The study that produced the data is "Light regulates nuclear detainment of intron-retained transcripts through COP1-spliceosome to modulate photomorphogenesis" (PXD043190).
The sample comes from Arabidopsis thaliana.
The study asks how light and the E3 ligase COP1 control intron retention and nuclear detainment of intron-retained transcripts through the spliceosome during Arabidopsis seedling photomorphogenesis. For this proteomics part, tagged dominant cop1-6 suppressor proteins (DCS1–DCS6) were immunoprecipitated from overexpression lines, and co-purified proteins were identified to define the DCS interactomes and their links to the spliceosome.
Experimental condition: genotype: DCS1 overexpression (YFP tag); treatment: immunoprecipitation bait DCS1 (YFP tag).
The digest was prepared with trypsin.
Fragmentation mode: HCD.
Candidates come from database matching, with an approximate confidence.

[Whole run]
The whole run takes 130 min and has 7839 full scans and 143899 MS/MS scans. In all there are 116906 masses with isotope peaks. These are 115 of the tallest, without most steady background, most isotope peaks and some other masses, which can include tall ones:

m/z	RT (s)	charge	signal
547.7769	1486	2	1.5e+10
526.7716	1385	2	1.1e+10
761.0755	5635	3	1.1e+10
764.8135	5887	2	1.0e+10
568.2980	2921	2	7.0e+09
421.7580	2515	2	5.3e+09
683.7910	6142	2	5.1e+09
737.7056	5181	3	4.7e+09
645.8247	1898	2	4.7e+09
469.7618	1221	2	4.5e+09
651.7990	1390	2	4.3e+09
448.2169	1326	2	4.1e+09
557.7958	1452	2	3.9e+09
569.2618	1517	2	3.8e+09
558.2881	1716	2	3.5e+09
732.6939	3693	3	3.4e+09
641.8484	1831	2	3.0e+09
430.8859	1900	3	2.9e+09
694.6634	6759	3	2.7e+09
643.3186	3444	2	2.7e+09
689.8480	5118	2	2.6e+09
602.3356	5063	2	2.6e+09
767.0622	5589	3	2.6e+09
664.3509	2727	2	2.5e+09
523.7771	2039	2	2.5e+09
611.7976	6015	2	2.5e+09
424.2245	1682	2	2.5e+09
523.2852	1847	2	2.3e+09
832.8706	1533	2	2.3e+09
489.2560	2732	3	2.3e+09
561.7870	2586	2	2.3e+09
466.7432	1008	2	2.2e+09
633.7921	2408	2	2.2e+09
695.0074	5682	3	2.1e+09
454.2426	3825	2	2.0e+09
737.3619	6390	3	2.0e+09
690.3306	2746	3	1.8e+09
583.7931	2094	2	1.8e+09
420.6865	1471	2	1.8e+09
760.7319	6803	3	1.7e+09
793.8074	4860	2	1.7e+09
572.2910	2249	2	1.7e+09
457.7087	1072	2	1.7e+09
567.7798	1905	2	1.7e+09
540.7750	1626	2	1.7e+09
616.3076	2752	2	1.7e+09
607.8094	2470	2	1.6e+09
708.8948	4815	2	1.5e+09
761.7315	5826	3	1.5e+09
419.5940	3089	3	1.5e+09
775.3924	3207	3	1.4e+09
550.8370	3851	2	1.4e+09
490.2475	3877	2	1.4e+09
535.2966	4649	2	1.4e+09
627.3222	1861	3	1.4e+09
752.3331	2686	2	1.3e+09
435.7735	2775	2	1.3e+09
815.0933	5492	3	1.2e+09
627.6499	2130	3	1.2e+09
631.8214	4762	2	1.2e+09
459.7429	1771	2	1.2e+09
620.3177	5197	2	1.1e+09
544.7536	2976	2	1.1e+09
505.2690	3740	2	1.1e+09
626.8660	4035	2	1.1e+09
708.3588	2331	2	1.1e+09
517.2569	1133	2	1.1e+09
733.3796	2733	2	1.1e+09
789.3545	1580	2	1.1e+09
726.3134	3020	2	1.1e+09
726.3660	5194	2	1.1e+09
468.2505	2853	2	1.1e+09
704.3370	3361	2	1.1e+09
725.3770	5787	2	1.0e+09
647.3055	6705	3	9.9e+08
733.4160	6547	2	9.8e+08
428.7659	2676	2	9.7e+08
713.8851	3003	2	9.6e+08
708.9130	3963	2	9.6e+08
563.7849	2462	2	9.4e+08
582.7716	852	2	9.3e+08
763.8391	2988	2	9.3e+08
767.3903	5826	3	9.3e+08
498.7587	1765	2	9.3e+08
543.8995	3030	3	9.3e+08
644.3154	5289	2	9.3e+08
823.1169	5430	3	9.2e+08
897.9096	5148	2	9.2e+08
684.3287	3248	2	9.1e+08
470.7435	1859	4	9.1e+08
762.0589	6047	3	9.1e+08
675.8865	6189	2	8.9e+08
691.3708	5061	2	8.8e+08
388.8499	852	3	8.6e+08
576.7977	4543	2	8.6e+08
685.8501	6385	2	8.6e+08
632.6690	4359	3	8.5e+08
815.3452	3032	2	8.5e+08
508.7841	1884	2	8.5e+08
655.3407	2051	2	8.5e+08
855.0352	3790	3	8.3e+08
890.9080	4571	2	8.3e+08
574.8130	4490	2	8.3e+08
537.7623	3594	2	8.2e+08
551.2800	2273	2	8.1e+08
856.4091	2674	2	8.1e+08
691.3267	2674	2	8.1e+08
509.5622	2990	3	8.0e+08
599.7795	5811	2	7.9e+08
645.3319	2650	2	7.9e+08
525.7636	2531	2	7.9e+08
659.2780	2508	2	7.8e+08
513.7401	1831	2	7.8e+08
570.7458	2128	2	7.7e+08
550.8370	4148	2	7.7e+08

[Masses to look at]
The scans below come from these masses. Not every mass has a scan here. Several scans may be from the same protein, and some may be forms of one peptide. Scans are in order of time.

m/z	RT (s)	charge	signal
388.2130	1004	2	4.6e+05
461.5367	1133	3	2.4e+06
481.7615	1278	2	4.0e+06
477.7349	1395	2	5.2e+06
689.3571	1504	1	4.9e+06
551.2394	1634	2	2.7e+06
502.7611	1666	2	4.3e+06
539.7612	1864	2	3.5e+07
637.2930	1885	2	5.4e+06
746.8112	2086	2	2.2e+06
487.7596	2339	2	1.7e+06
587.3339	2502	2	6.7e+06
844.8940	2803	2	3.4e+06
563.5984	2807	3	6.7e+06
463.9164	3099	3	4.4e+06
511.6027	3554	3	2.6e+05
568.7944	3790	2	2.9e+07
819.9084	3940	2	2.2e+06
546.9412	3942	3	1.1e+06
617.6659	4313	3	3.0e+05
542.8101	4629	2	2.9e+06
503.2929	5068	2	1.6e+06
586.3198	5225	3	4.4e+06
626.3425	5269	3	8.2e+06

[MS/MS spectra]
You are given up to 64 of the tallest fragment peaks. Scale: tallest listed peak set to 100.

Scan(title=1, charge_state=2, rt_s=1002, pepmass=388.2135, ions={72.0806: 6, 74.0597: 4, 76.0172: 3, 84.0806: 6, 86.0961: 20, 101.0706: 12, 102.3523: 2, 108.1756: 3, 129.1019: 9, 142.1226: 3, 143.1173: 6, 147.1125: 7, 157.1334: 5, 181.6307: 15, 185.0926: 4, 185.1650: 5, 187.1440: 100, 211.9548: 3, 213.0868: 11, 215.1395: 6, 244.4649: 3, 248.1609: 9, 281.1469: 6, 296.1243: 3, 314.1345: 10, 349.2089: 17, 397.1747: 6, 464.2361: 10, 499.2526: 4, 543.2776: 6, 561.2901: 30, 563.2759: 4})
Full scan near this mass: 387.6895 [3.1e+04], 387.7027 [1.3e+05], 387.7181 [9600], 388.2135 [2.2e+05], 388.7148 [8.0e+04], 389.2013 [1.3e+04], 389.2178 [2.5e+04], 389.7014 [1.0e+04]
Annotation: {"y1": 147.1125, "y2": 248.1609, "y3": 349.2089, "y4": 464.2361, "y5": 561.2901, "y5^2+": 281.1469, "b2": 215.1395, "y1-H2O": 129.1019, "y5-H2O": 543.2776, "a1": 74.0597, "a2": 187.1440, "internal PD-CO": 185.0926, "internal PD": 213.0868, "internal PDT-H2O": 296.1243, "internal PDT": 314.1345, "Imm-K-NH3": 84.0806, "Imm-L/I": 86.0961}
Hits:
1. TLPDTTK (high)
From: Large ribosomal subunit protein uL10c (RPL10, Q9FY50)

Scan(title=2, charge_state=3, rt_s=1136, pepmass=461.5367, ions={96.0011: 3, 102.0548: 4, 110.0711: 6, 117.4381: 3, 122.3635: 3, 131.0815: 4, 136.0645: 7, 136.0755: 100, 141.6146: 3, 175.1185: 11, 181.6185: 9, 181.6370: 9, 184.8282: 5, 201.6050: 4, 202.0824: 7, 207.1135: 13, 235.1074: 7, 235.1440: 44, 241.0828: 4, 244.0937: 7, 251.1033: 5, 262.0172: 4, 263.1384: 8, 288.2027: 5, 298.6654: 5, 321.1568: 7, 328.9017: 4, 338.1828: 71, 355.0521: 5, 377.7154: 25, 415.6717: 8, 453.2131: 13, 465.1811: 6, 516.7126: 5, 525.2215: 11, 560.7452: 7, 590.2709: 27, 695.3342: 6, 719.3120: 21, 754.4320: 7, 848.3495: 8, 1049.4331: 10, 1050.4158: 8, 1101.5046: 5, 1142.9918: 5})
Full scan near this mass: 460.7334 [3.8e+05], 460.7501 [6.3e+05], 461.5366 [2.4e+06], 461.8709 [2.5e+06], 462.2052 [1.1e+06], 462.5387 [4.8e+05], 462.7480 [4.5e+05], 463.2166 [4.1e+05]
Annotation: {"y1": 175.1185, "y2": 338.1828, "y3": 453.2131, "y4": 590.2709, "y5": 719.3120, "y6": 848.3495, "y8": 1049.4331, "y8^2+": 525.2215, "y9^2+": 560.7452, "b2": 263.1384, "y2-NH3": 321.1568, "y6-H2O^2+": 415.6717, "y8-NH3^2+": 516.7126, "a2": 235.1440, "internal SN": 202.0824, "internal YA-CO": 207.1135, "internal YA": 235.1074, "internal NE": 244.0937, "Imm-E": 102.0548, "Imm-H": 110.0711, "Imm-Y": 136.0755}
Hits:
1. VYASNEEHDYR (high)
From: Cysteine protease RD19A (RD19A, P43296)

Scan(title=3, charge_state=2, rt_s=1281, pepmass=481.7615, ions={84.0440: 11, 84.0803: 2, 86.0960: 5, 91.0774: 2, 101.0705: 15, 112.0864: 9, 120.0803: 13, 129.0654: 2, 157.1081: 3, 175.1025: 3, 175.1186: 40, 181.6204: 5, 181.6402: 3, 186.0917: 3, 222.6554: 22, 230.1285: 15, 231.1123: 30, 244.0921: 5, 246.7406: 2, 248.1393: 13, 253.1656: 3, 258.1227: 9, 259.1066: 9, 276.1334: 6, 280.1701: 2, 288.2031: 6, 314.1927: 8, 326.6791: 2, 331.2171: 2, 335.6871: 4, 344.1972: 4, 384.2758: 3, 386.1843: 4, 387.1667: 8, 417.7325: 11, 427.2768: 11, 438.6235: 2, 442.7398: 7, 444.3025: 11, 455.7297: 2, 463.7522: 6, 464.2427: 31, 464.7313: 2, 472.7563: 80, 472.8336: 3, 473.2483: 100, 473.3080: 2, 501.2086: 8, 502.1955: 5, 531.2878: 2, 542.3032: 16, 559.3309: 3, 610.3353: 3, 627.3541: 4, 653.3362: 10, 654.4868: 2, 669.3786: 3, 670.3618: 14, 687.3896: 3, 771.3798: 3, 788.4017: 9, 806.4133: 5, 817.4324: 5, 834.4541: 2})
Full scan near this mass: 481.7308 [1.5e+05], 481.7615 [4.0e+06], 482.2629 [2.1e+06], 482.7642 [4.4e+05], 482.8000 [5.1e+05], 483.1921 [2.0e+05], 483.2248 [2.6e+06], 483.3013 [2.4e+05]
Annotation: {"y1": 175.1186, "y2": 331.2171, "y3": 444.3025, "y4": 559.3309, "y4^2+": 280.1701, "y5": 687.3896, "y5^2+": 344.1972, "y6": 834.4541, "y6^2+": 417.7325, "b2": 276.1334, "b6": 788.4017, "y1-H2O": 157.1081, "y2-NH3": 314.1927, "y3-NH3": 427.2768, "y4-NH3": 542.3032, "y5-H2O": 669.3786, "y5-NH3": 670.3618, "y5-NH3^2+": 335.6871, "y6-NH3": 817.4324, "b2-H2O": 258.1227, "b2-NH3": 259.1066, "b3-H2O": 386.1843, "b3-NH3": 387.1667, "b4-H2O": 501.2086, "b4-NH3": 502.1955, "b6-NH3": 771.3798, "a1": 101.0705, "a2": 248.1393, "parent-H2O^2+": 472.7563, "parent-NH3^2+": 473.2483, "internal QD": 244.0921, "Imm-Q-NH3": 84.0440, "Imm-L/I": 86.0960, "Imm-R-NH3": 112.0864, "Imm-F": 120.0803}
Hits:
1. QFQDLRR (high)
From: Large ribosomal subunit protein uL10c (RPL10, Q9FY50)

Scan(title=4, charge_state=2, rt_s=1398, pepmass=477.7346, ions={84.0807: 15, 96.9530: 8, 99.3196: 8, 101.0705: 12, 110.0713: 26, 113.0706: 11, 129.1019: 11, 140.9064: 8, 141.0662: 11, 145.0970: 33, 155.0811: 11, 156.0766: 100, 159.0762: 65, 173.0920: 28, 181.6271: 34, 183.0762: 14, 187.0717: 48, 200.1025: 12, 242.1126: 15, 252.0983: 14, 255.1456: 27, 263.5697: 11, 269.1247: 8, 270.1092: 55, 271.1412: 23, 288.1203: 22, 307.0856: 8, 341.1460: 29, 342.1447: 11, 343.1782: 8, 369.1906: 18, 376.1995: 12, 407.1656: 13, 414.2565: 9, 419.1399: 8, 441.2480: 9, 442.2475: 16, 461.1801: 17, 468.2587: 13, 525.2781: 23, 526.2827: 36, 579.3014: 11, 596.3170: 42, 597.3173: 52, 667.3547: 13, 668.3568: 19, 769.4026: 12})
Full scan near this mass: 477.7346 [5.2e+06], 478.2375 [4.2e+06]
Annotation: {"y1": 156.0766, "y2": 255.1456, "y3": 369.1906, "y4": 468.2587, "y5": 525.2781, "y6": 596.3170, "y7": 667.3547, "b2": 187.0717, "b3": 288.1203, "b3-H2O": 270.1092, "b4-H2O": 341.1460, "a2": 159.0762, "internal AT-CO": 145.0970, "internal AT-H2O": 155.0811, "internal AT": 173.0920, "internal AAG": 200.1025, "internal GVN": 271.1412, "Imm-H": 110.0713}
Hits:
1. DATAAGVNVH (high)
From: adenosine kinase (AT9943_LOCUS18202, A0A7G2F5E9)

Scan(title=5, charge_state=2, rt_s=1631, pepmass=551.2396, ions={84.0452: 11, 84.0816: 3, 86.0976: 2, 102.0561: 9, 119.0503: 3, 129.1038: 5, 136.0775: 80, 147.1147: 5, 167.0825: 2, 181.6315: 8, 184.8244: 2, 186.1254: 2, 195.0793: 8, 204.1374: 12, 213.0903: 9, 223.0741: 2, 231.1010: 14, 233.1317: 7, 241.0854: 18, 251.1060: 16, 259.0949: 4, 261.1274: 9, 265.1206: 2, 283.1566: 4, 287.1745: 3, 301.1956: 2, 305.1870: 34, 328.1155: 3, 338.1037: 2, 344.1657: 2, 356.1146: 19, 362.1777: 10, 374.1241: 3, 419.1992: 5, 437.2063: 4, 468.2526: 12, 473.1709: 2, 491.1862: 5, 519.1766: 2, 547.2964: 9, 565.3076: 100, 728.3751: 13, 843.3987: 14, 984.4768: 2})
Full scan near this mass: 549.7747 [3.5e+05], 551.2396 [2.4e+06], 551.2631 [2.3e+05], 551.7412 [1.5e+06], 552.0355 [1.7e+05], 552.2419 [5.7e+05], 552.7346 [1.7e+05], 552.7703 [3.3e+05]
Annotation: {"y1": 147.1147, "y2": 204.1374, "y3": 305.1870, "y4": 468.2526, "y5": 565.3076, "y5^2+": 283.1566, "y6": 728.3751, "y7": 843.3987, "b2": 259.0949, "b3": 374.1241, "y1-H2O": 129.1038, "y2-H2O": 186.1254, "y3-H2O": 287.1745, "y5-H2O": 547.2964, "b2-H2O": 241.0854, "b3-H2O": 356.1146, "b4-H2O": 519.1766, "a1": 102.0561, "a2": 231.1010, "internal YP-CO": 233.1317, "internal YP": 261.1274, "internal YT": 265.1206, "internal PYT-H2O": 344.1657, "internal PYT": 362.1777, "internal PYTG": 419.1992, "Imm-E-H2O": 84.0452, "Imm-K-NH3": 84.0816, "Imm-Y": 136.0775}
Hits:
1. EEDYPYTGK (high)
From: Cysteine protease RD19A (RD19A, P43296)

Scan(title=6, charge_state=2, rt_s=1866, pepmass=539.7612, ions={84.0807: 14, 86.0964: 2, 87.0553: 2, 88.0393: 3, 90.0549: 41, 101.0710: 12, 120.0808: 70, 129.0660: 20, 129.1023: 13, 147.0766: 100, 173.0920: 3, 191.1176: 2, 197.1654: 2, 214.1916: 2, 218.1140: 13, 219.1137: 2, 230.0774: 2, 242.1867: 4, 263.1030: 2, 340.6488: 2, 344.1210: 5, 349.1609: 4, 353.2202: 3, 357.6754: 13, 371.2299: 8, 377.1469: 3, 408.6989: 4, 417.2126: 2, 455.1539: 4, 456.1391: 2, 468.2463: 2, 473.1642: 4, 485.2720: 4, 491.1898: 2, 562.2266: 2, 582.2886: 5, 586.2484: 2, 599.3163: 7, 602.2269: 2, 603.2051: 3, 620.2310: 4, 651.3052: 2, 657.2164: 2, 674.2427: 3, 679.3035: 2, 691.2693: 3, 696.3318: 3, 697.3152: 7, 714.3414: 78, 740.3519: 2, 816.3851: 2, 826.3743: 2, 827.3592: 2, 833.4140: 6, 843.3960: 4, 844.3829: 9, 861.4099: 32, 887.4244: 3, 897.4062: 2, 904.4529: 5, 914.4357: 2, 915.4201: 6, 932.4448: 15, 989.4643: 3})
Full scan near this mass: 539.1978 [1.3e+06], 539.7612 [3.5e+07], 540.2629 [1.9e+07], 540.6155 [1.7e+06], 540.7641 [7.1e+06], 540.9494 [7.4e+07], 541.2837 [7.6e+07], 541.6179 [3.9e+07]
Annotation: {"y1": 90.0549, "y2": 147.0766, "y3": 218.1140, "b2": 242.1867, "b3": 371.2299, "b4": 485.2720, "b5": 599.3163, "b6": 714.3414, "b6^2+": 357.6754, "b7": 861.4099, "b8": 932.4448, "b9": 989.4643, "y2-H2O": 129.0660, "y7-NH3": 691.2693, "b3-H2O": 353.2202, "b4-NH3": 468.2463, "b5-NH3": 582.2886, "b6-H2O": 696.3318, "b6-NH3": 697.3152, "b6-NH3^2+": 349.1609, "b7-H2O": 843.3960, "b7-NH3": 844.3829, "b8-H2O": 914.4357, "b8-NH3": 915.4201, "a2": 214.1916, "a7": 833.4140, "a8": 904.4529, "internal FA-CO": 191.1176, "internal FA": 219.1137, "internal ND": 230.0774, "internal DF": 263.1030, "internal NND": 344.1210, "internal NDF": 377.1469, "internal ENND": 473.1642, "internal NNDF": 491.1898, "Imm-K-NH3": 84.0807, "Imm-L/I": 86.0964, "Imm-N": 87.0553, "Imm-D": 88.0393, "Imm-F": 120.0808}
Hits:
1. KLENNDFAGA (high)
From: Large ribosomal subunit protein uL10c (RPL10, Q9FY50)

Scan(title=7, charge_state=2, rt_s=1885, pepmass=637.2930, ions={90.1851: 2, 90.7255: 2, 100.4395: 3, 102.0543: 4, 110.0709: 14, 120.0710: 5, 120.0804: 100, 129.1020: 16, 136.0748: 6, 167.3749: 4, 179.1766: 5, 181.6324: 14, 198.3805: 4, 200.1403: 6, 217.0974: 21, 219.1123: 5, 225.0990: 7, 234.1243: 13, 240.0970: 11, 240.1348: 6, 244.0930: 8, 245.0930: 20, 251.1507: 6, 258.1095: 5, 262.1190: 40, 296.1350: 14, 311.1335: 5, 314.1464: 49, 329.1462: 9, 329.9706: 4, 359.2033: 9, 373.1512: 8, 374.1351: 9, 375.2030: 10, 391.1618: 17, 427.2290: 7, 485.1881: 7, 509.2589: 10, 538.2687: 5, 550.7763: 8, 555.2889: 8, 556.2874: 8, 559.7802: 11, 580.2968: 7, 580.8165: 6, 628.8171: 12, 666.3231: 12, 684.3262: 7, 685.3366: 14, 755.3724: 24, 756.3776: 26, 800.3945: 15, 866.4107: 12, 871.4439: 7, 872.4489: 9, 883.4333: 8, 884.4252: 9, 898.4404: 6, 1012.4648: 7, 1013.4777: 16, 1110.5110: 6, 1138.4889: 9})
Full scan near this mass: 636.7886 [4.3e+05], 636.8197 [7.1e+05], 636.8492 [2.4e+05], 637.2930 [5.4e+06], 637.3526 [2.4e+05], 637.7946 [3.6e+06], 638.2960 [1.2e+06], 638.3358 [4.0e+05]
Annotation: {"y3": 314.1464, "y4": 427.2290, "y5": 555.2889, "y6": 684.3262, "y7": 755.3724, "y8": 883.4333, "y9": 1012.4648, "b2": 262.1190, "b3": 391.1618, "y3-H2O": 296.1350, "y5-NH3": 538.2687, "y6-H2O": 666.3231, "y8-NH3": 866.4107, "b2-NH3": 245.0930, "b3-H2O": 373.1512, "b3-NH3": 374.1351, "a2": 234.1243, "internal HS": 225.0990, "internal EQ-H2O": 240.0970, "internal NE": 244.0930, "internal IH": 251.1507, "internal EQ": 258.1095, "internal EQA-H2O": 311.1335, "internal EQA": 329.1462, "Imm-E": 102.0543, "Imm-H": 110.0709, "Imm-F": 120.0804}
Hits:
1. FNEQAEQIHSA (high)
From: adenosine kinase (AT9943_LOCUS18202, A0A7G2F5E9)

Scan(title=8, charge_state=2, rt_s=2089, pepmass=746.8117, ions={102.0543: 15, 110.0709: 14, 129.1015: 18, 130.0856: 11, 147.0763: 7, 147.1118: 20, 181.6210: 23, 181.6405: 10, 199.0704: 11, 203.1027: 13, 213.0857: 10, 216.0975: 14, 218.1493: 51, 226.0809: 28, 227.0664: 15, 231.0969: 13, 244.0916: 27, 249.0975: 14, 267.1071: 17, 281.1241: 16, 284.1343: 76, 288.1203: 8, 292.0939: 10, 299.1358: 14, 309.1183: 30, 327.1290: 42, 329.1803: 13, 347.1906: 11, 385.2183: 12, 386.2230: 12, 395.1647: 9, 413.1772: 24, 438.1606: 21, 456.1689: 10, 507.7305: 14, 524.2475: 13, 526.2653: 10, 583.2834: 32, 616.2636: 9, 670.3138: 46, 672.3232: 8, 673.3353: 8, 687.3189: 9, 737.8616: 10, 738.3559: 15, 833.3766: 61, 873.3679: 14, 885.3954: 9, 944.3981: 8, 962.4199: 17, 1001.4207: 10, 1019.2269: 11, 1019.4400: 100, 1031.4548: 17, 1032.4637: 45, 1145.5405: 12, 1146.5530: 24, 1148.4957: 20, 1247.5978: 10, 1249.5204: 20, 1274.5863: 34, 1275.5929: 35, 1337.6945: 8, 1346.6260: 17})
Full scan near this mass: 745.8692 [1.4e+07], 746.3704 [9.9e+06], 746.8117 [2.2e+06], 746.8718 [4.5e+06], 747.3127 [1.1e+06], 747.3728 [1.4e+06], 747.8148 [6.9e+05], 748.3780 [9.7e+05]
Annotation: {"y1": 147.0763, "y2": 284.1343, "y3": 413.1772, "y4": 526.2653, "y5": 583.2834, "y6": 670.3138, "y7": 833.3766, "y8": 962.4199, "y9": 1019.4400, "y11": 1249.5204, "b2": 244.0916, "y2-NH3": 267.1071, "y3-H2O": 395.1647, "y9-H2O": 1001.4207, "y11-H2O^2+": 616.2636, "b2-H2O": 226.0809, "b2-NH3": 227.0664, "b3-H2O": 327.1290, "b4-H2O": 456.1689, "a1": 102.0543, "a2": 216.0975, "internal TE-CO": 203.1027, "internal TE-H2O": 213.0857, "internal TE": 231.0969, "internal TEG": 288.1203, "Imm-H": 110.0709}
Hits:
1. ENTEGEYSGLEHQ (high)
From: adenosine kinase (AT9943_LOCUS18202, A0A7G2F5E9) (or a close relative)

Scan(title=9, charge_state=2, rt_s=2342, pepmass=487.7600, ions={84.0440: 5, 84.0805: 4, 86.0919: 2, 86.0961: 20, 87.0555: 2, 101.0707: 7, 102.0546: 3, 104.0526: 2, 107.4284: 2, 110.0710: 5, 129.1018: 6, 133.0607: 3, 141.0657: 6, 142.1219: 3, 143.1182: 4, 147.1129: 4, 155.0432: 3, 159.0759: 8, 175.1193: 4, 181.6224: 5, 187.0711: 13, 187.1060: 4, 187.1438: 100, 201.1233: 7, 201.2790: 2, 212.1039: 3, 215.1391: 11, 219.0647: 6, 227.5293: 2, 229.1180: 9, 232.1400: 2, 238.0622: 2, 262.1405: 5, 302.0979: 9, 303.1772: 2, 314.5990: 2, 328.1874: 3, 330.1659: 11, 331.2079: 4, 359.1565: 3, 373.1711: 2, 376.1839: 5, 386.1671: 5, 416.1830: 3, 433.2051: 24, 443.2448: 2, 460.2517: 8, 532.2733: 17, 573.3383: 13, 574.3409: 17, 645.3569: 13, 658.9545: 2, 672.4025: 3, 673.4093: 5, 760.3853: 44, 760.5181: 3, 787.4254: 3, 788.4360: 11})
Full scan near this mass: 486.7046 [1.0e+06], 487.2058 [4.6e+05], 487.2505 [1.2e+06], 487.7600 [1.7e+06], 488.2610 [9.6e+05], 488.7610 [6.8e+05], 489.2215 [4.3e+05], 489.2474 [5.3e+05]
Annotation: {"y1": 147.1129, "y2": 262.1405, "y3": 376.1839, "y4": 433.2051, "y5": 532.2733, "y6": 645.3569, "y7": 760.3853, "b2": 215.1391, "b3": 330.1659, "y1-H2O": 129.1018, "y3-NH3": 359.1565, "a2": 187.1438, "internal ID-CO": 201.1233, "internal ID": 229.1180, "internal DLV": 328.1874, "internal VGND": 386.1671, "Imm-K-NH3": 84.0805, "Imm-L/I": 86.0961, "Imm-N": 87.0555}
Hits:
1. TIDLVGNDK (high)
From: DEAD-box ATP-dependent RNA helicase 7 (RH7, Q39189)

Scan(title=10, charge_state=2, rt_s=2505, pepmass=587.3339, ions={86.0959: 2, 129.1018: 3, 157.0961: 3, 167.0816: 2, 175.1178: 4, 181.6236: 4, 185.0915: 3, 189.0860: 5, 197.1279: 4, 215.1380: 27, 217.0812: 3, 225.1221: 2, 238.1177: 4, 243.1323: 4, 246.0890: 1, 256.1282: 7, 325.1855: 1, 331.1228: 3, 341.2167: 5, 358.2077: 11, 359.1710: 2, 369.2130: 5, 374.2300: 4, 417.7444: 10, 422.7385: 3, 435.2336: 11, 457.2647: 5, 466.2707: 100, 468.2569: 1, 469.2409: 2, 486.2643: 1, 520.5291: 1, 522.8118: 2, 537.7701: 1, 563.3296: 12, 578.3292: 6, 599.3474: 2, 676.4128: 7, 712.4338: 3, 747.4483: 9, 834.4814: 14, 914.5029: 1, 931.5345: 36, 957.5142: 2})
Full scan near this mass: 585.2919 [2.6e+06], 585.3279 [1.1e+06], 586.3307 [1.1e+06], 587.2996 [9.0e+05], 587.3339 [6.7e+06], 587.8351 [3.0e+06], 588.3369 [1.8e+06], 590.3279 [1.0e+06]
Annotation: {"y1": 175.1178, "y3": 435.2336, "y4": 563.3296, "y5": 676.4128, "y6": 747.4483, "y6^2+": 374.2300, "y7": 834.4814, "y7^2+": 417.7444, "y8": 931.5345, "y8^2+": 466.2707, "y9^2+": 522.8118, "b2": 243.1323, "y8-NH3": 914.5029, "y8-H2O^2+": 457.2647, "b2-H2O": 225.1221, "a2": 215.1380, "parent-H2O^2+": 578.3292, "internal PS-CO": 157.0961, "internal PS-H2O": 167.0816, "internal PS": 185.0915, "internal PSA-H2O": 238.1177, "internal PSA": 256.1282, "internal IPSA": 369.2130, "Imm-L/I": 86.0959}
Hits:
1. EIPSAIKPYR (high)
From: Large ribosomal subunit protein uL10c (RPL10, Q9FY50)

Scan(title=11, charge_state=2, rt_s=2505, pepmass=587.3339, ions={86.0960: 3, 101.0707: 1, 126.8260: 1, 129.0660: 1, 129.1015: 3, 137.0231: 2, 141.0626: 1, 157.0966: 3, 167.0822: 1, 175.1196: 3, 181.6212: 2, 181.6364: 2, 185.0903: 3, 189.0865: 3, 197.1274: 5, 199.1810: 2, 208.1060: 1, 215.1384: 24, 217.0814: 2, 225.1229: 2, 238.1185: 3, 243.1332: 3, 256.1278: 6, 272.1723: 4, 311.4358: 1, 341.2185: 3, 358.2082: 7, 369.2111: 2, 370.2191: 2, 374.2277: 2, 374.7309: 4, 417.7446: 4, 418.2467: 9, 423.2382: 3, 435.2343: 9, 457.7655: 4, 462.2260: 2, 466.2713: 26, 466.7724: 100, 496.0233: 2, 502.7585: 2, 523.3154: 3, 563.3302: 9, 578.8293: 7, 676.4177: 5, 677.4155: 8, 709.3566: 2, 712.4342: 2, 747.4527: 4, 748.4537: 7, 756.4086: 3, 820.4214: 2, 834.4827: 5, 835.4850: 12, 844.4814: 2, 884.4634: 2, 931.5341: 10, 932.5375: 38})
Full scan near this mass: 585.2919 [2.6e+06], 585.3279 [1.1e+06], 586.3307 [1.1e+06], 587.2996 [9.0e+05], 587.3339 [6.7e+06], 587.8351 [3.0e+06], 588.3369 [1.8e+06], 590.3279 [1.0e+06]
Same precursor as scan 10 and at about the same time. The peaks in common include that scan's y4, y5, y6, y6^2+, y7, y7^2+, y8 and y8^2+.
Annotation: {"y1": 175.1196, "y3": 435.2343, "y4": 563.3302, "y5": 676.4177, "y6": 747.4527, "y6^2+": 374.2277, "y7": 834.4827, "y7^2+": 417.7446, "y8": 931.5341, "y8^2+": 466.2713, "b2": 243.1332, "b7^2+": 370.2191, "b2-H2O": 225.1229, "a2": 215.1384, "internal PSA-H2O": 238.1185, "internal PSA": 256.1278, "internal IPSA": 369.2111, "Imm-L/I": 86.0960}
Hits:
1. EIPSAIKPYR (high)
From: Large ribosomal subunit protein uL10c (RPL10, Q9FY50)

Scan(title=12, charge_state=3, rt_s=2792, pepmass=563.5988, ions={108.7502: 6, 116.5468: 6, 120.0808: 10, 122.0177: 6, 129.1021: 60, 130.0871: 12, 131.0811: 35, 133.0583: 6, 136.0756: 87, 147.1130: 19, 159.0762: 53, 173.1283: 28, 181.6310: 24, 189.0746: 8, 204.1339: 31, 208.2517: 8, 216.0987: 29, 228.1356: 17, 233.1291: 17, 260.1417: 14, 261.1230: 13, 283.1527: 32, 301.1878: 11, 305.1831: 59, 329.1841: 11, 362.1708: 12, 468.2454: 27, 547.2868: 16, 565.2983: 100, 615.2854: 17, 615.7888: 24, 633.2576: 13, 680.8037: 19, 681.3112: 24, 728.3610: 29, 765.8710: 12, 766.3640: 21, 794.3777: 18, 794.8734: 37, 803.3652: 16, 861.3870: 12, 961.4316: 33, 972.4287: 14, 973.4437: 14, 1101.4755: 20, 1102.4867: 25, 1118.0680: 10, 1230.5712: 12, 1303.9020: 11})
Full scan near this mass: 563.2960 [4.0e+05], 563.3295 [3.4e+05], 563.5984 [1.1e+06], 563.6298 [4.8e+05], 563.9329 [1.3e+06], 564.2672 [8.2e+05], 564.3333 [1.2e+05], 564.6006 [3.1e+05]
Relative to scan 5, the neutral mass is about 587.31 Da heavier. The peaks in common include scan 5's y1, y2, y3, y4, y5, y5^2+ and y6. Moved by the same mass: scan 5's b3 to 961.4316 (b9 here).
Annotation: {"y1": 147.1130, "y2": 204.1339, "y3": 305.1831, "y4": 468.2454, "y5": 565.2983, "y5^2+": 283.1527, "y6": 728.3610, "y8": 972.4287, "y9": 1101.4755, "y10^2+": 615.2854, "y11^2+": 680.8037, "y13^2+": 765.8710, "y14^2+": 794.3777, "b2": 159.0762, "b3": 216.0987, "b4": 329.1841, "b9": 961.4316, "y1-H2O": 129.1021, "y1-NH3": 130.0871, "y5-H2O": 547.2868, "a2": 131.0811, "a4": 301.1878, "internal GGL": 228.1356, "internal YP-CO": 233.1291, "internal MK": 260.1417, "internal YP": 261.1230, "internal PYT": 362.1708, "Imm-Y": 136.0756, "y10^2+ isotope": 615.7888, "y11^2+ isotope": 681.3112, "y9 isotope": 1102.4867}
Hits:
1. TGGLMKEEDYPYTGK (high)
From: Cysteine protease RD19A (RD19A, P43296)

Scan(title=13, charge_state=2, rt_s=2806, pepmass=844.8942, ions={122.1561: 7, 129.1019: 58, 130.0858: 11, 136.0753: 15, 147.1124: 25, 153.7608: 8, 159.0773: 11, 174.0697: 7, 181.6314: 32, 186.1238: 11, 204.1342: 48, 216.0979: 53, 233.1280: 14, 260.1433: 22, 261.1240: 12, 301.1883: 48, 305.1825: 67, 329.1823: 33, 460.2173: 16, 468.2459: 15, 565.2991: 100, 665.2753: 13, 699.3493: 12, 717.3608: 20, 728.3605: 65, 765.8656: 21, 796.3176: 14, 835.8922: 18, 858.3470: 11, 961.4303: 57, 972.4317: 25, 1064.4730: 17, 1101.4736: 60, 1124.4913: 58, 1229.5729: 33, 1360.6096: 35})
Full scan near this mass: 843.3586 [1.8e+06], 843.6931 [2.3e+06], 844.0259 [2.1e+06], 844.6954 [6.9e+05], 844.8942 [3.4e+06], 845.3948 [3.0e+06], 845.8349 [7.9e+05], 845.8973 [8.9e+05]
Same neutral mass as scan 12, at another charge and at about the same time. Shared peaks include scan 12's y2, y3, y4, y5, y6, y8, y9 and y13^2+.
Annotation: {"y1": 147.1124, "y2": 204.1342, "y3": 305.1825, "y4": 468.2459, "y5": 565.2991, "y6": 728.3605, "y8": 972.4317, "y9": 1101.4736, "y10": 1229.5729, "y11": 1360.6096, "y13^2+": 765.8656, "b2": 159.0773, "b3": 216.0979, "b4": 329.1823, "b7": 717.3608, "b9": 961.4303, "b10": 1124.4913, "y1-H2O": 129.1019, "y1-NH3": 130.0858, "y2-H2O": 186.1238, "b7-H2O": 699.3493, "a4": 301.1883, "parent-H2O^2+": 835.8922, "internal YP-CO": 233.1280, "internal MK": 260.1433, "internal YP": 261.1240, "Imm-Y": 136.0753}
Hits:
1. TGGLMKEEDYPYTGK (high)
From: Cysteine protease RD19A (RD19A, P43296)

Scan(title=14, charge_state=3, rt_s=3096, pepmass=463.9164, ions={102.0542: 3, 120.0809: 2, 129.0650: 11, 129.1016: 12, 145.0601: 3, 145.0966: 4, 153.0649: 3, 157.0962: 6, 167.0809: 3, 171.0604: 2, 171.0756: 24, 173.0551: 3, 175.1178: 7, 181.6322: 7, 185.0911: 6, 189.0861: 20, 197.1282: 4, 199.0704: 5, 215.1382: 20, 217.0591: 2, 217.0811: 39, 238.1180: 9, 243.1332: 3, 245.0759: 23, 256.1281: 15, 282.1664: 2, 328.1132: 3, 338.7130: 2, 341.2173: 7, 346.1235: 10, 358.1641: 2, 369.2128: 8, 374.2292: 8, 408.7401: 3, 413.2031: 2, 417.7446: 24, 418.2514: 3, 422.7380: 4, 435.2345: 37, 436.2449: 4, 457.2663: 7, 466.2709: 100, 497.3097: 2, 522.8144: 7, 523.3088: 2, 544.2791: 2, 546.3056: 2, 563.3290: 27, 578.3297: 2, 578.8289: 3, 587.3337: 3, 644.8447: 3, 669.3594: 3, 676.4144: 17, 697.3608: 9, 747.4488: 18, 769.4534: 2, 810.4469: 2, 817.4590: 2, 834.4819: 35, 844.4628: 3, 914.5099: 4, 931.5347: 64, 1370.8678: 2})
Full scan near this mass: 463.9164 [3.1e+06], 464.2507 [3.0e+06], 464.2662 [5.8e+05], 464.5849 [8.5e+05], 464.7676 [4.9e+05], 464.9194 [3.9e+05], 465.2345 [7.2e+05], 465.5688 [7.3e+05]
Compared with scan 10, the neutral mass is about 216.07 Da heavier. Recurring here: scan 10's y5, y6, y6^2+, y7, y7^2+, y8, y8^2+ and y9^2+.
Annotation: {"y1": 175.1178, "y3": 435.2345, "y4": 563.3290, "y4^2+": 282.1664, "y5": 676.4144, "y5^2+": 338.7130, "y6": 747.4488, "y6^2+": 374.2292, "y7": 834.4819, "y7^2+": 417.7446, "y8": 931.5347, "y8^2+": 466.2709, "y9^2+": 522.8144, "y10^2+": 587.3337, "y11^2+": 644.8447, "b2": 217.0811, "b3": 346.1235, "y4-NH3": 546.3056, "y7-NH3": 817.4590, "y7-H2O^2+": 408.7401, "y8-NH3": 914.5099, "y8-H2O^2+": 457.2663, "y10-H2O^2+": 578.3297, "b2-H2O": 199.0704, "b3-H2O": 328.1132, "a2": 189.0861, "internal PS-CO": 157.0962, "internal PS-H2O": 167.0809, "internal PS": 185.0911, "internal EI-CO": 215.1382, "internal PSA-H2O": 238.1180, "internal EI": 243.1332, "internal DE": 245.0759, "internal PSA": 256.1281, "internal IPSA": 369.2128, "internal PSAIK": 497.3097, "Imm-E": 102.0542}
Hits:
1. TDEIPSAIKPYR (high)
From: Large ribosomal subunit protein uL10c (RPL10, Q9FY50)

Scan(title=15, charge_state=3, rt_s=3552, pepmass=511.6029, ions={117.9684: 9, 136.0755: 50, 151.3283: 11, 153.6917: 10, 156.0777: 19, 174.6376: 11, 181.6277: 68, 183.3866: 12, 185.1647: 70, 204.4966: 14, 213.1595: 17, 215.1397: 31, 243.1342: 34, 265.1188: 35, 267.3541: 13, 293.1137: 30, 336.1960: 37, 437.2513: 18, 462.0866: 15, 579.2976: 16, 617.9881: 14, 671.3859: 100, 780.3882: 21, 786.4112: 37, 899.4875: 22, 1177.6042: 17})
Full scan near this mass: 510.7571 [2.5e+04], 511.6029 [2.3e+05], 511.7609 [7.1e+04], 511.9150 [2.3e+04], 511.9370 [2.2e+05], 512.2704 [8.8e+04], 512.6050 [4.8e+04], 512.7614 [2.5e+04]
Annotation: {"y6": 671.3859, "y6^2+": 336.1960, "y7": 786.4112, "y8": 899.4875, "y10^2+": 579.2976, "b2": 213.1595, "a2": 185.1647, "internal EL-CO": 215.1397, "internal EL": 243.1342, "internal YE-CO": 265.1188, "internal YE": 293.1137, "Imm-Y": 136.0755}
Hits:
1. LVYEELDPEAAKR (fairly high)
From: Uncharacterized protein (Q9FMN9)

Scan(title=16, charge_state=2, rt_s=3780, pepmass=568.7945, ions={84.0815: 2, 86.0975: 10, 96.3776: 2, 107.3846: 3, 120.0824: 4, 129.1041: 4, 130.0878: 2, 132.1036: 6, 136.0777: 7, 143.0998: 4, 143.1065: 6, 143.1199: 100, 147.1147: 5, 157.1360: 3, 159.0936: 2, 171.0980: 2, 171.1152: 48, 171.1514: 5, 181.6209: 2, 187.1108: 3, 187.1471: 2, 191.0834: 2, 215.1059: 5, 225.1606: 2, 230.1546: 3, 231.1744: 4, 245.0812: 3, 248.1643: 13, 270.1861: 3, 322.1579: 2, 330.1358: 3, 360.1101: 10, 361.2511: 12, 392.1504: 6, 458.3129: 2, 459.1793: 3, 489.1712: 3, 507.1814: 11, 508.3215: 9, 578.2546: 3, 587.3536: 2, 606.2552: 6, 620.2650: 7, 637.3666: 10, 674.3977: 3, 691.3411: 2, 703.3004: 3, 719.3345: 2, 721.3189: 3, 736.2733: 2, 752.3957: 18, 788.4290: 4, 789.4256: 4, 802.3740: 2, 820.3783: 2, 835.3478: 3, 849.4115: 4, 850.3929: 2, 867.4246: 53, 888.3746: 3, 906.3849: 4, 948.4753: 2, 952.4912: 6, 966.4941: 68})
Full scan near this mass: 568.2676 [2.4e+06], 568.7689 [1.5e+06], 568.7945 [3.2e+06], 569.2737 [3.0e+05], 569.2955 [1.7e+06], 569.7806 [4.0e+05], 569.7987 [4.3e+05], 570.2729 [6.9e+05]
Annotation: {"y1": 147.1147, "y2": 248.1643, "y3": 361.2511, "y4": 508.3215, "y5": 637.3666, "y6": 752.3957, "y7": 867.4246, "y8": 966.4941, "b2": 171.1152, "b3": 270.1861, "y1-H2O": 129.1041, "y1-NH3": 130.0878, "y2-H2O": 230.1546, "y7-H2O": 849.4115, "y7-NH3": 850.3929, "y8-H2O": 948.4753, "a2": 143.1199, "internal VD-CO": 187.1108, "internal VD": 215.1059, "internal DE": 245.0812, "internal VDD": 330.1358, "internal DDE": 360.1101, "internal DEF": 392.1504, "internal VDDE": 459.1793, "internal DDEF": 507.1814, "Imm-K-NH3": 84.0815, "Imm-L/I": 86.0975, "Imm-F": 120.0824}
Hits:
1. AVVDDEFLTK (high)
From: adenosine kinase (AT9943_LOCUS18202, A0A7G2F5E9)

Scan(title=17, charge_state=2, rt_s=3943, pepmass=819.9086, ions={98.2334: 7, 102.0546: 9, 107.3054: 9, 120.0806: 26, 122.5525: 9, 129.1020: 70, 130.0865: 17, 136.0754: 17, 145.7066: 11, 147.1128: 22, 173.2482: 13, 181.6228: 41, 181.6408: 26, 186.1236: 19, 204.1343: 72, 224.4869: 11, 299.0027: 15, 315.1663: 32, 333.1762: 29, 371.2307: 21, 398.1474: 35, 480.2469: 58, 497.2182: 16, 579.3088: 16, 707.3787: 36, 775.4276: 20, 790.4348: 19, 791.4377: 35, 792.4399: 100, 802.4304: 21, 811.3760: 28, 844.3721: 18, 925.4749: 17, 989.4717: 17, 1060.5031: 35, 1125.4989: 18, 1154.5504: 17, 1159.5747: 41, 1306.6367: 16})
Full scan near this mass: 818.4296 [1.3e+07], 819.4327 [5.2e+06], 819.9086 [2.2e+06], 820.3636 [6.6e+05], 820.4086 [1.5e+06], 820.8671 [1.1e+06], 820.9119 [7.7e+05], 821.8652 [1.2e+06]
Relative to scan 6, the neutral mass is about 560.29 Da heavier. The peaks in common include that scan's b3 and b9. Shifted by that mass: scan 6's y2 to 707.3787 (y7 here).
Annotation: {"y1": 147.1128, "y2": 204.1343, "y3": 333.1762, "y4": 480.2469, "y5": 579.3088, "y7": 707.3787, "y9": 925.4749, "y11": 1154.5504, "b3": 371.2307, "b9": 989.4717, "b10": 1060.5031, "b11": 1159.5747, "b12": 1306.6367, "y1-H2O": 129.1020, "y1-NH3": 130.0865, "y2-H2O": 186.1236, "y3-H2O": 315.1663, "b7-NH3": 844.3721, "Imm-E": 102.0546, "Imm-F": 120.0806}
Hits:
1. KLENNDFAGAVFEGK (high)
From: Large ribosomal subunit protein uL10c (RPL10, Q9FY50)

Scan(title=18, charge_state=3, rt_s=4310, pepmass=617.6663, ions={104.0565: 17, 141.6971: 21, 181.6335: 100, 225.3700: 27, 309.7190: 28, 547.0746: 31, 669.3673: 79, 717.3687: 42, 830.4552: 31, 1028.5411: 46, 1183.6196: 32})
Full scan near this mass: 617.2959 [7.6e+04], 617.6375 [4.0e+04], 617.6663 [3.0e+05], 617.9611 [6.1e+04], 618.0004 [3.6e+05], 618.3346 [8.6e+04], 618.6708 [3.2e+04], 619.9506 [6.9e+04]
Annotation: {"y5": 717.3687, "y6": 830.4552, "y8": 1028.5411, "b7": 669.3673}
Hits:
1. KGVQGAQPGPTLDWIQR (fairly high)
From: PTI1-like tyrosine-protein kinase 3 (PTI13, B9DFG5)

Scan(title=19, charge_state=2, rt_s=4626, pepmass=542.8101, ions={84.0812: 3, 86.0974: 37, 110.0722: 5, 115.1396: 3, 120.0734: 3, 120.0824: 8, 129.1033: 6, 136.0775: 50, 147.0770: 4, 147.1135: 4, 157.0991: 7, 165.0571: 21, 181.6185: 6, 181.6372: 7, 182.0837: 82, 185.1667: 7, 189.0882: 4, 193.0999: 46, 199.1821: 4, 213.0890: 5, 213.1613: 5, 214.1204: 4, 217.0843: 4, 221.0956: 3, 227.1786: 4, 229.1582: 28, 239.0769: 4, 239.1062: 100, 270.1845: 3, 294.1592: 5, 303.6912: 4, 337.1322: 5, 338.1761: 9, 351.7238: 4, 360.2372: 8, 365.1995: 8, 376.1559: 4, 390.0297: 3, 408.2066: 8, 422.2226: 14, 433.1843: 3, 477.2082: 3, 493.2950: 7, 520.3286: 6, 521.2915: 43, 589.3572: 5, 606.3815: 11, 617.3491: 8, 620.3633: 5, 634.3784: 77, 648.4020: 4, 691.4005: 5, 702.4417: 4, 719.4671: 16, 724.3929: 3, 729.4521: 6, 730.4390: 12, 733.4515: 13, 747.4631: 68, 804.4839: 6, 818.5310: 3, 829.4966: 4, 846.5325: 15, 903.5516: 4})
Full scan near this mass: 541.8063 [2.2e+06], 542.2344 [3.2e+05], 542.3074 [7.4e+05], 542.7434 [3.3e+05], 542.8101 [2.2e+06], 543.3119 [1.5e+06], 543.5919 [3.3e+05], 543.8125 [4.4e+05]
Annotation: {"y1": 182.0837, "y2": 239.1062, "y3": 338.1761, "b3": 365.1995, "b4": 422.2226, "b5": 521.2915, "b6": 634.3784, "b7": 747.4631, "b8": 846.5325, "b9": 903.5516, "y2-H2O": 221.0956, "b6-NH3": 617.3491, "b7-H2O": 729.4521, "b7-NH3": 730.4390, "a5": 493.2950, "a6": 606.3815, "a7": 719.4671, "internal GV-CO": 129.1033, "internal GV": 157.0991, "internal VL-CO": 185.1667, "internal LL-CO": 199.1821, "internal VL": 213.1613, "internal LL": 227.1786, "internal GVL": 270.1845, "internal HGV": 294.1592, "internal NHGV": 408.2066, "Imm-L/I": 86.0974, "Imm-H": 110.0722, "Imm-Y": 136.0775}
Hits:
1. LNHGVLLVGY (high)
From: Cysteine protease RD19A (RD19A, P43296) (or a close relative)

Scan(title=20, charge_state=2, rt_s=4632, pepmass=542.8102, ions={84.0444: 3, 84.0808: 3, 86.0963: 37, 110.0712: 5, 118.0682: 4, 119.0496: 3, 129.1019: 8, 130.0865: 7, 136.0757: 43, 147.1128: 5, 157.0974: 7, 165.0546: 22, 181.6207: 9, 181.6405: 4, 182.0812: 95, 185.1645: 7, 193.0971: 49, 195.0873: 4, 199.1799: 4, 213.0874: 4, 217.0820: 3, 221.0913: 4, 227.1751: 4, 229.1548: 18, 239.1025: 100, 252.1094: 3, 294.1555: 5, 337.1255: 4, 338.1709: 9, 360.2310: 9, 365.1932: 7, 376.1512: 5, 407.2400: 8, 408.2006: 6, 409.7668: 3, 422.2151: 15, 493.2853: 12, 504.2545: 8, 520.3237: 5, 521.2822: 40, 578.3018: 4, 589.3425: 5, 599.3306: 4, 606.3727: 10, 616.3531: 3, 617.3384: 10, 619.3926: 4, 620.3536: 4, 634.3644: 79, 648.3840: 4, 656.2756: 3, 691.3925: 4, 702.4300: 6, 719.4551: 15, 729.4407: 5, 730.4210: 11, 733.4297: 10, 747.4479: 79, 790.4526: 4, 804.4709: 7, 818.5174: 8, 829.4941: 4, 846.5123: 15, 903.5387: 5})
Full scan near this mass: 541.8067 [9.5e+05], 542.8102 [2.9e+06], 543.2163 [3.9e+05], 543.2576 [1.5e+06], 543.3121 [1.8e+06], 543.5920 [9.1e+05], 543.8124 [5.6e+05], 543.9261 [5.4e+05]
The same precursor as scan 19 and at about the same time. Shared peaks include scan 19's b4, b5, b6, b7, b9, y1, y2 and y3.
Annotation: {"y1": 182.0812, "y2": 239.1025, "y3": 338.1709, "b3": 365.1932, "b4": 422.2151, "b5": 521.2822, "b6": 634.3644, "b7": 747.4479, "b8": 846.5123, "b9": 903.5387, "y2-H2O": 221.0913, "b5-NH3": 504.2545, "b6-H2O": 616.3531, "b6-NH3": 617.3384, "b7-H2O": 729.4407, "b7-NH3": 730.4210, "b8-NH3": 829.4941, "a5": 493.2853, "a6": 606.3727, "a7": 719.4551, "internal GV-CO": 129.1019, "internal GV": 157.0974, "internal HG": 195.0873, "internal LL-CO": 199.1799, "internal LL": 227.1751, "internal NH": 252.1094, "internal HGV": 294.1555, "internal HGVL": 407.2400, "internal NHGV": 408.2006, "Imm-L/I": 86.0963, "Imm-H": 110.0712, "Imm-Y": 136.0757}
Hits:
1. LNHGVLLVGY (high)
From: Cysteine protease RD19A (RD19A, P43296) (or a close relative)

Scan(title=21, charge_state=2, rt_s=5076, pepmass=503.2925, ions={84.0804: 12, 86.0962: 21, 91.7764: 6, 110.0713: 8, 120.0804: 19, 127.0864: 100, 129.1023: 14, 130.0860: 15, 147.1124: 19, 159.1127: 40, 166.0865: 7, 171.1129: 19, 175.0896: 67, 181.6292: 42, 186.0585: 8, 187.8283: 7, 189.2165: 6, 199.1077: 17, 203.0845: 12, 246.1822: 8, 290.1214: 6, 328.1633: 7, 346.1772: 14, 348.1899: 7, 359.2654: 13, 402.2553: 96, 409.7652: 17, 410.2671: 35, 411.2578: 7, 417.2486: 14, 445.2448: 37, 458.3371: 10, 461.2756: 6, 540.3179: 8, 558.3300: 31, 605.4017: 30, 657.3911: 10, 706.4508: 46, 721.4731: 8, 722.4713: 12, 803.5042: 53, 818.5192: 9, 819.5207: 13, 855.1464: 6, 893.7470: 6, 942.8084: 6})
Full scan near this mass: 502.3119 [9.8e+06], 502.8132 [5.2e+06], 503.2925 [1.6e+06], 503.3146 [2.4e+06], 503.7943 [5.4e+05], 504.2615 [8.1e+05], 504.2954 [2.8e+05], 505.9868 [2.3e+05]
Annotation: {"y1": 147.1124, "y2": 246.1822, "y3": 359.2654, "y4": 458.3371, "y5": 605.4017, "y6": 706.4508, "y7": 803.5042, "y7^2+": 402.2553, "b2": 203.0845, "y1-H2O": 129.1023, "y1-NH3": 130.0860, "a2": 175.0896, "internal PT-CO": 171.1129, "internal PT": 199.1077, "internal PTF-H2O": 328.1633, "internal PTF": 346.1772, "internal TFV": 348.1899, "internal PTFV": 445.2448, "internal TFVL": 461.2756, "internal PTFVL": 558.3300, "Imm-K-NH3": 84.0804, "Imm-L/I": 86.0962, "Imm-F": 120.0804}
Hits:
1. AMPTFVLVK (high)
From: Thioredoxin H2 (TRX2, Q38879)

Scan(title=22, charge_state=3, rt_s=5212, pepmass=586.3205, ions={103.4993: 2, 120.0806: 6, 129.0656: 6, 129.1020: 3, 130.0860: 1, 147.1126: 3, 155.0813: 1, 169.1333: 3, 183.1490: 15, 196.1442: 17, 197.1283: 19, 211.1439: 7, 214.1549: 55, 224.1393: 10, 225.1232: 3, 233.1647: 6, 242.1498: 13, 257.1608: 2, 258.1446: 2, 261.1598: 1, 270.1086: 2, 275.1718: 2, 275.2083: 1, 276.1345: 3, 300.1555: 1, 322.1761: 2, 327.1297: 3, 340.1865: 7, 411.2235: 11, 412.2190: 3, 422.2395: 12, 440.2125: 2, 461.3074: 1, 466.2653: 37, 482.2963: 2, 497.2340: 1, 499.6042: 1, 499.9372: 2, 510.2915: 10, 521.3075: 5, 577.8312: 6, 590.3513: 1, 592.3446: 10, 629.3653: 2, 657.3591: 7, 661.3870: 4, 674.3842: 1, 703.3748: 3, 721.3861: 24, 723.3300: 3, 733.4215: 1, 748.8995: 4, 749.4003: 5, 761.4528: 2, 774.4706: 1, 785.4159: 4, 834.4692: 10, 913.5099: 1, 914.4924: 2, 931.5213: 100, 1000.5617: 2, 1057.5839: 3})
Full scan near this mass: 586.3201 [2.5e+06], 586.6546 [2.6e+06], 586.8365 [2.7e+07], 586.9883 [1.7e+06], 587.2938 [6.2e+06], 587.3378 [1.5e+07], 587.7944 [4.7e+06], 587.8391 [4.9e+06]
Annotation: {"y1": 147.1126, "y2": 275.2083, "y4": 461.3074, "y5": 590.3513, "y6": 661.3870, "y7": 774.4706, "y9": 1000.5617, "y10": 1057.5839, "y15^2+": 748.8995, "y15^3+": 499.6042, "b2": 261.1598, "y1-H2O": 129.1020, "y1-NH3": 130.0860, "a2": 233.1647, "Imm-F": 120.0806, "y15^2+ isotope": 749.4003}
Hits:
1. LFPGDGIGPEIAESVKK (fairly high)
From: adenosine kinase (AT9943_LOCUS18202, A0A7G2F5E9)

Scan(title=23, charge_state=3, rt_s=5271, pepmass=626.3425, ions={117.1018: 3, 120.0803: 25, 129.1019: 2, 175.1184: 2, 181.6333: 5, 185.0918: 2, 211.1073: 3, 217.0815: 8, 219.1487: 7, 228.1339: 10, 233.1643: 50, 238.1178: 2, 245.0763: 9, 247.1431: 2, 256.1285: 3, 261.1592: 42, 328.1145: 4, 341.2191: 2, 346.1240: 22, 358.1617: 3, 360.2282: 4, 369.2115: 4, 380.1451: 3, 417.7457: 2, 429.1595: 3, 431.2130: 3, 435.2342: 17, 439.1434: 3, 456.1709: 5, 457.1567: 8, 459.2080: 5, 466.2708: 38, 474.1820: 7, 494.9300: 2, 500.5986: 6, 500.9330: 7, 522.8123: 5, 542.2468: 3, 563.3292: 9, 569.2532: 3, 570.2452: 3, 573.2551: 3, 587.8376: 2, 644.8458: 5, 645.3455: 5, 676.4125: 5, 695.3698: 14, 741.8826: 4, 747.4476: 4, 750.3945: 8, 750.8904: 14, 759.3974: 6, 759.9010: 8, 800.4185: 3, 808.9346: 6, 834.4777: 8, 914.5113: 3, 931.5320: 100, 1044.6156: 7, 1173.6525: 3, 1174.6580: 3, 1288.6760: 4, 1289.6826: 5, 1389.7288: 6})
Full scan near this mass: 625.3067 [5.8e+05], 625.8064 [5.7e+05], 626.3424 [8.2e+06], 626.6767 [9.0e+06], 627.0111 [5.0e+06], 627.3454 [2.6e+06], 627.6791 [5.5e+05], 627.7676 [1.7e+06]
Against scan 14, this peptide measures about 487.28 Da heavier. The peaks in common include scan 14's y5, y6, y7, y7^2+, y8, y8^2+, y9^2+ and y11^2+.
Annotation: {"y1": 175.1184, "y3": 435.2342, "y4": 563.3292, "y5": 676.4125, "y6": 747.4476, "y7": 834.4777, "y7^2+": 417.7457, "y8": 931.5320, "y8^2+": 466.2708, "y9": 1044.6156, "y9^2+": 522.8123, "y10": 1173.6525, "y11": 1288.6760, "y11^2+": 644.8458, "y12": 1389.7288, "y12^2+": 695.3698, "y13^2+": 759.3974, "y14^2+": 808.9346, "b2": 261.1592, "b3": 360.2282, "y8-NH3": 914.5113, "y13-H2O^2+": 750.3945, "y13-NH3^2+": 750.8904, "y14-NH3^2+": 800.4185, "a2": 233.1643, "internal PS": 185.0918, "internal TD": 217.0815, "internal FV-CO": 219.1487, "internal VQ": 228.1339, "internal PSA-H2O": 238.1178, "internal DE": 245.0763, "internal FV": 247.1431, "internal PSA": 256.1285, "internal TDE-H2O": 328.1145, "internal TDE": 346.1240, "internal DEI": 358.1617, "internal IPSA": 369.2115, "internal TDEI": 459.2080, "internal QTDE": 474.1820, "Imm-F": 120.0803, "y11^2+ isotope": 645.3455, "y13^2+ isotope": 759.9010, "y10 isotope": 1174.6580, "y11 isotope": 1289.6826}
Hits:
1. LFVQTDEIPSAIKPYR (high)
From: Large ribosomal subunit protein uL10c (RPL10, Q9FY50)

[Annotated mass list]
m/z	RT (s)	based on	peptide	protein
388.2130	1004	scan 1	TLPDTTK	RPL10
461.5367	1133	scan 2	VYASNEEHDYR	RD19A
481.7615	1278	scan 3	QFQDLRR	RPL10
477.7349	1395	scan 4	DATAAGVNVH	adenosine kinase (A0A7G2F5E9)
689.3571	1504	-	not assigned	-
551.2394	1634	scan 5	EEDYPYTGK	RD19A
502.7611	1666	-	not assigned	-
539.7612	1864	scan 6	KLENNDFAGA	RPL10
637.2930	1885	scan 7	FNEQAEQIHSA	adenosine kinase (A0A7G2F5E9)
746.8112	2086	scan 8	ENTEGEYSGLEHQ	adenosine kinase (A0A7G2F5E9) (or a close relative)
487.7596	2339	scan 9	TIDLVGNDK	RH7
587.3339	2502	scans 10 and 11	EIPSAIKPYR	RPL10
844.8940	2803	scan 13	TGGLMKEEDYPYTGK	RD19A
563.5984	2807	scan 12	TGGLMKEEDYPYTGK	RD19A
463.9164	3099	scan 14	TDEIPSAIKPYR	RPL10
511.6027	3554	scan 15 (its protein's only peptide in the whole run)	LVYEELDPEAAKR	Uncharacterized protein (Q9FMN9) (rests on one peptide)
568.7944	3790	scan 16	AVVDDEFLTK	adenosine kinase (A0A7G2F5E9)
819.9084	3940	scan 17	KLENNDFAGAVFEGK	RPL10
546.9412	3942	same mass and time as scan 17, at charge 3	KLENNDFAGAVFEGK	RPL10
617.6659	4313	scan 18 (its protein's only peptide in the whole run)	KGVQGAQPGPTLDWIQR	PTI13 (rests on one peptide)
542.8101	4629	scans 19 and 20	LNHGVLLVGY	RD19A (or a close relative)
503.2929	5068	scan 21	AMPTFVLVK	TRX2
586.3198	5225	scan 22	LFPGDGIGPEIAESVKK	adenosine kinase (A0A7G2F5E9)
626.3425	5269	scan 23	LFVQTDEIPSAIKPYR	RPL10

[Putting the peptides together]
- Scans 1, 3, 6, 10, 11, 14, 17 and 23: 7 peptides of Large ribosomal subunit protein uL10c (RPL10, Q9FY50). These scans cover residues 77-90, 122-137 and 144-158 of its 220 residues.
- Scans 2, 5, 12, 13, 19 and 20: 4 peptides of Cysteine protease RD19A (RD19A, P43296). These scans cover residues 61-71, 221-235 and 300-309 of its 368 residues. 1 of the peptides could also come from a close relative.
- Scans 4, 7, 8, 16 and 22: 5 peptides of adenosine kinase (AT9943_LOCUS18202, A0A7G2F5E9). These scans cover residues 48-64, 159-171, 328-338, 389-398 and 463-472 of its 700 residues. 1 of the peptides could also come from a close relative.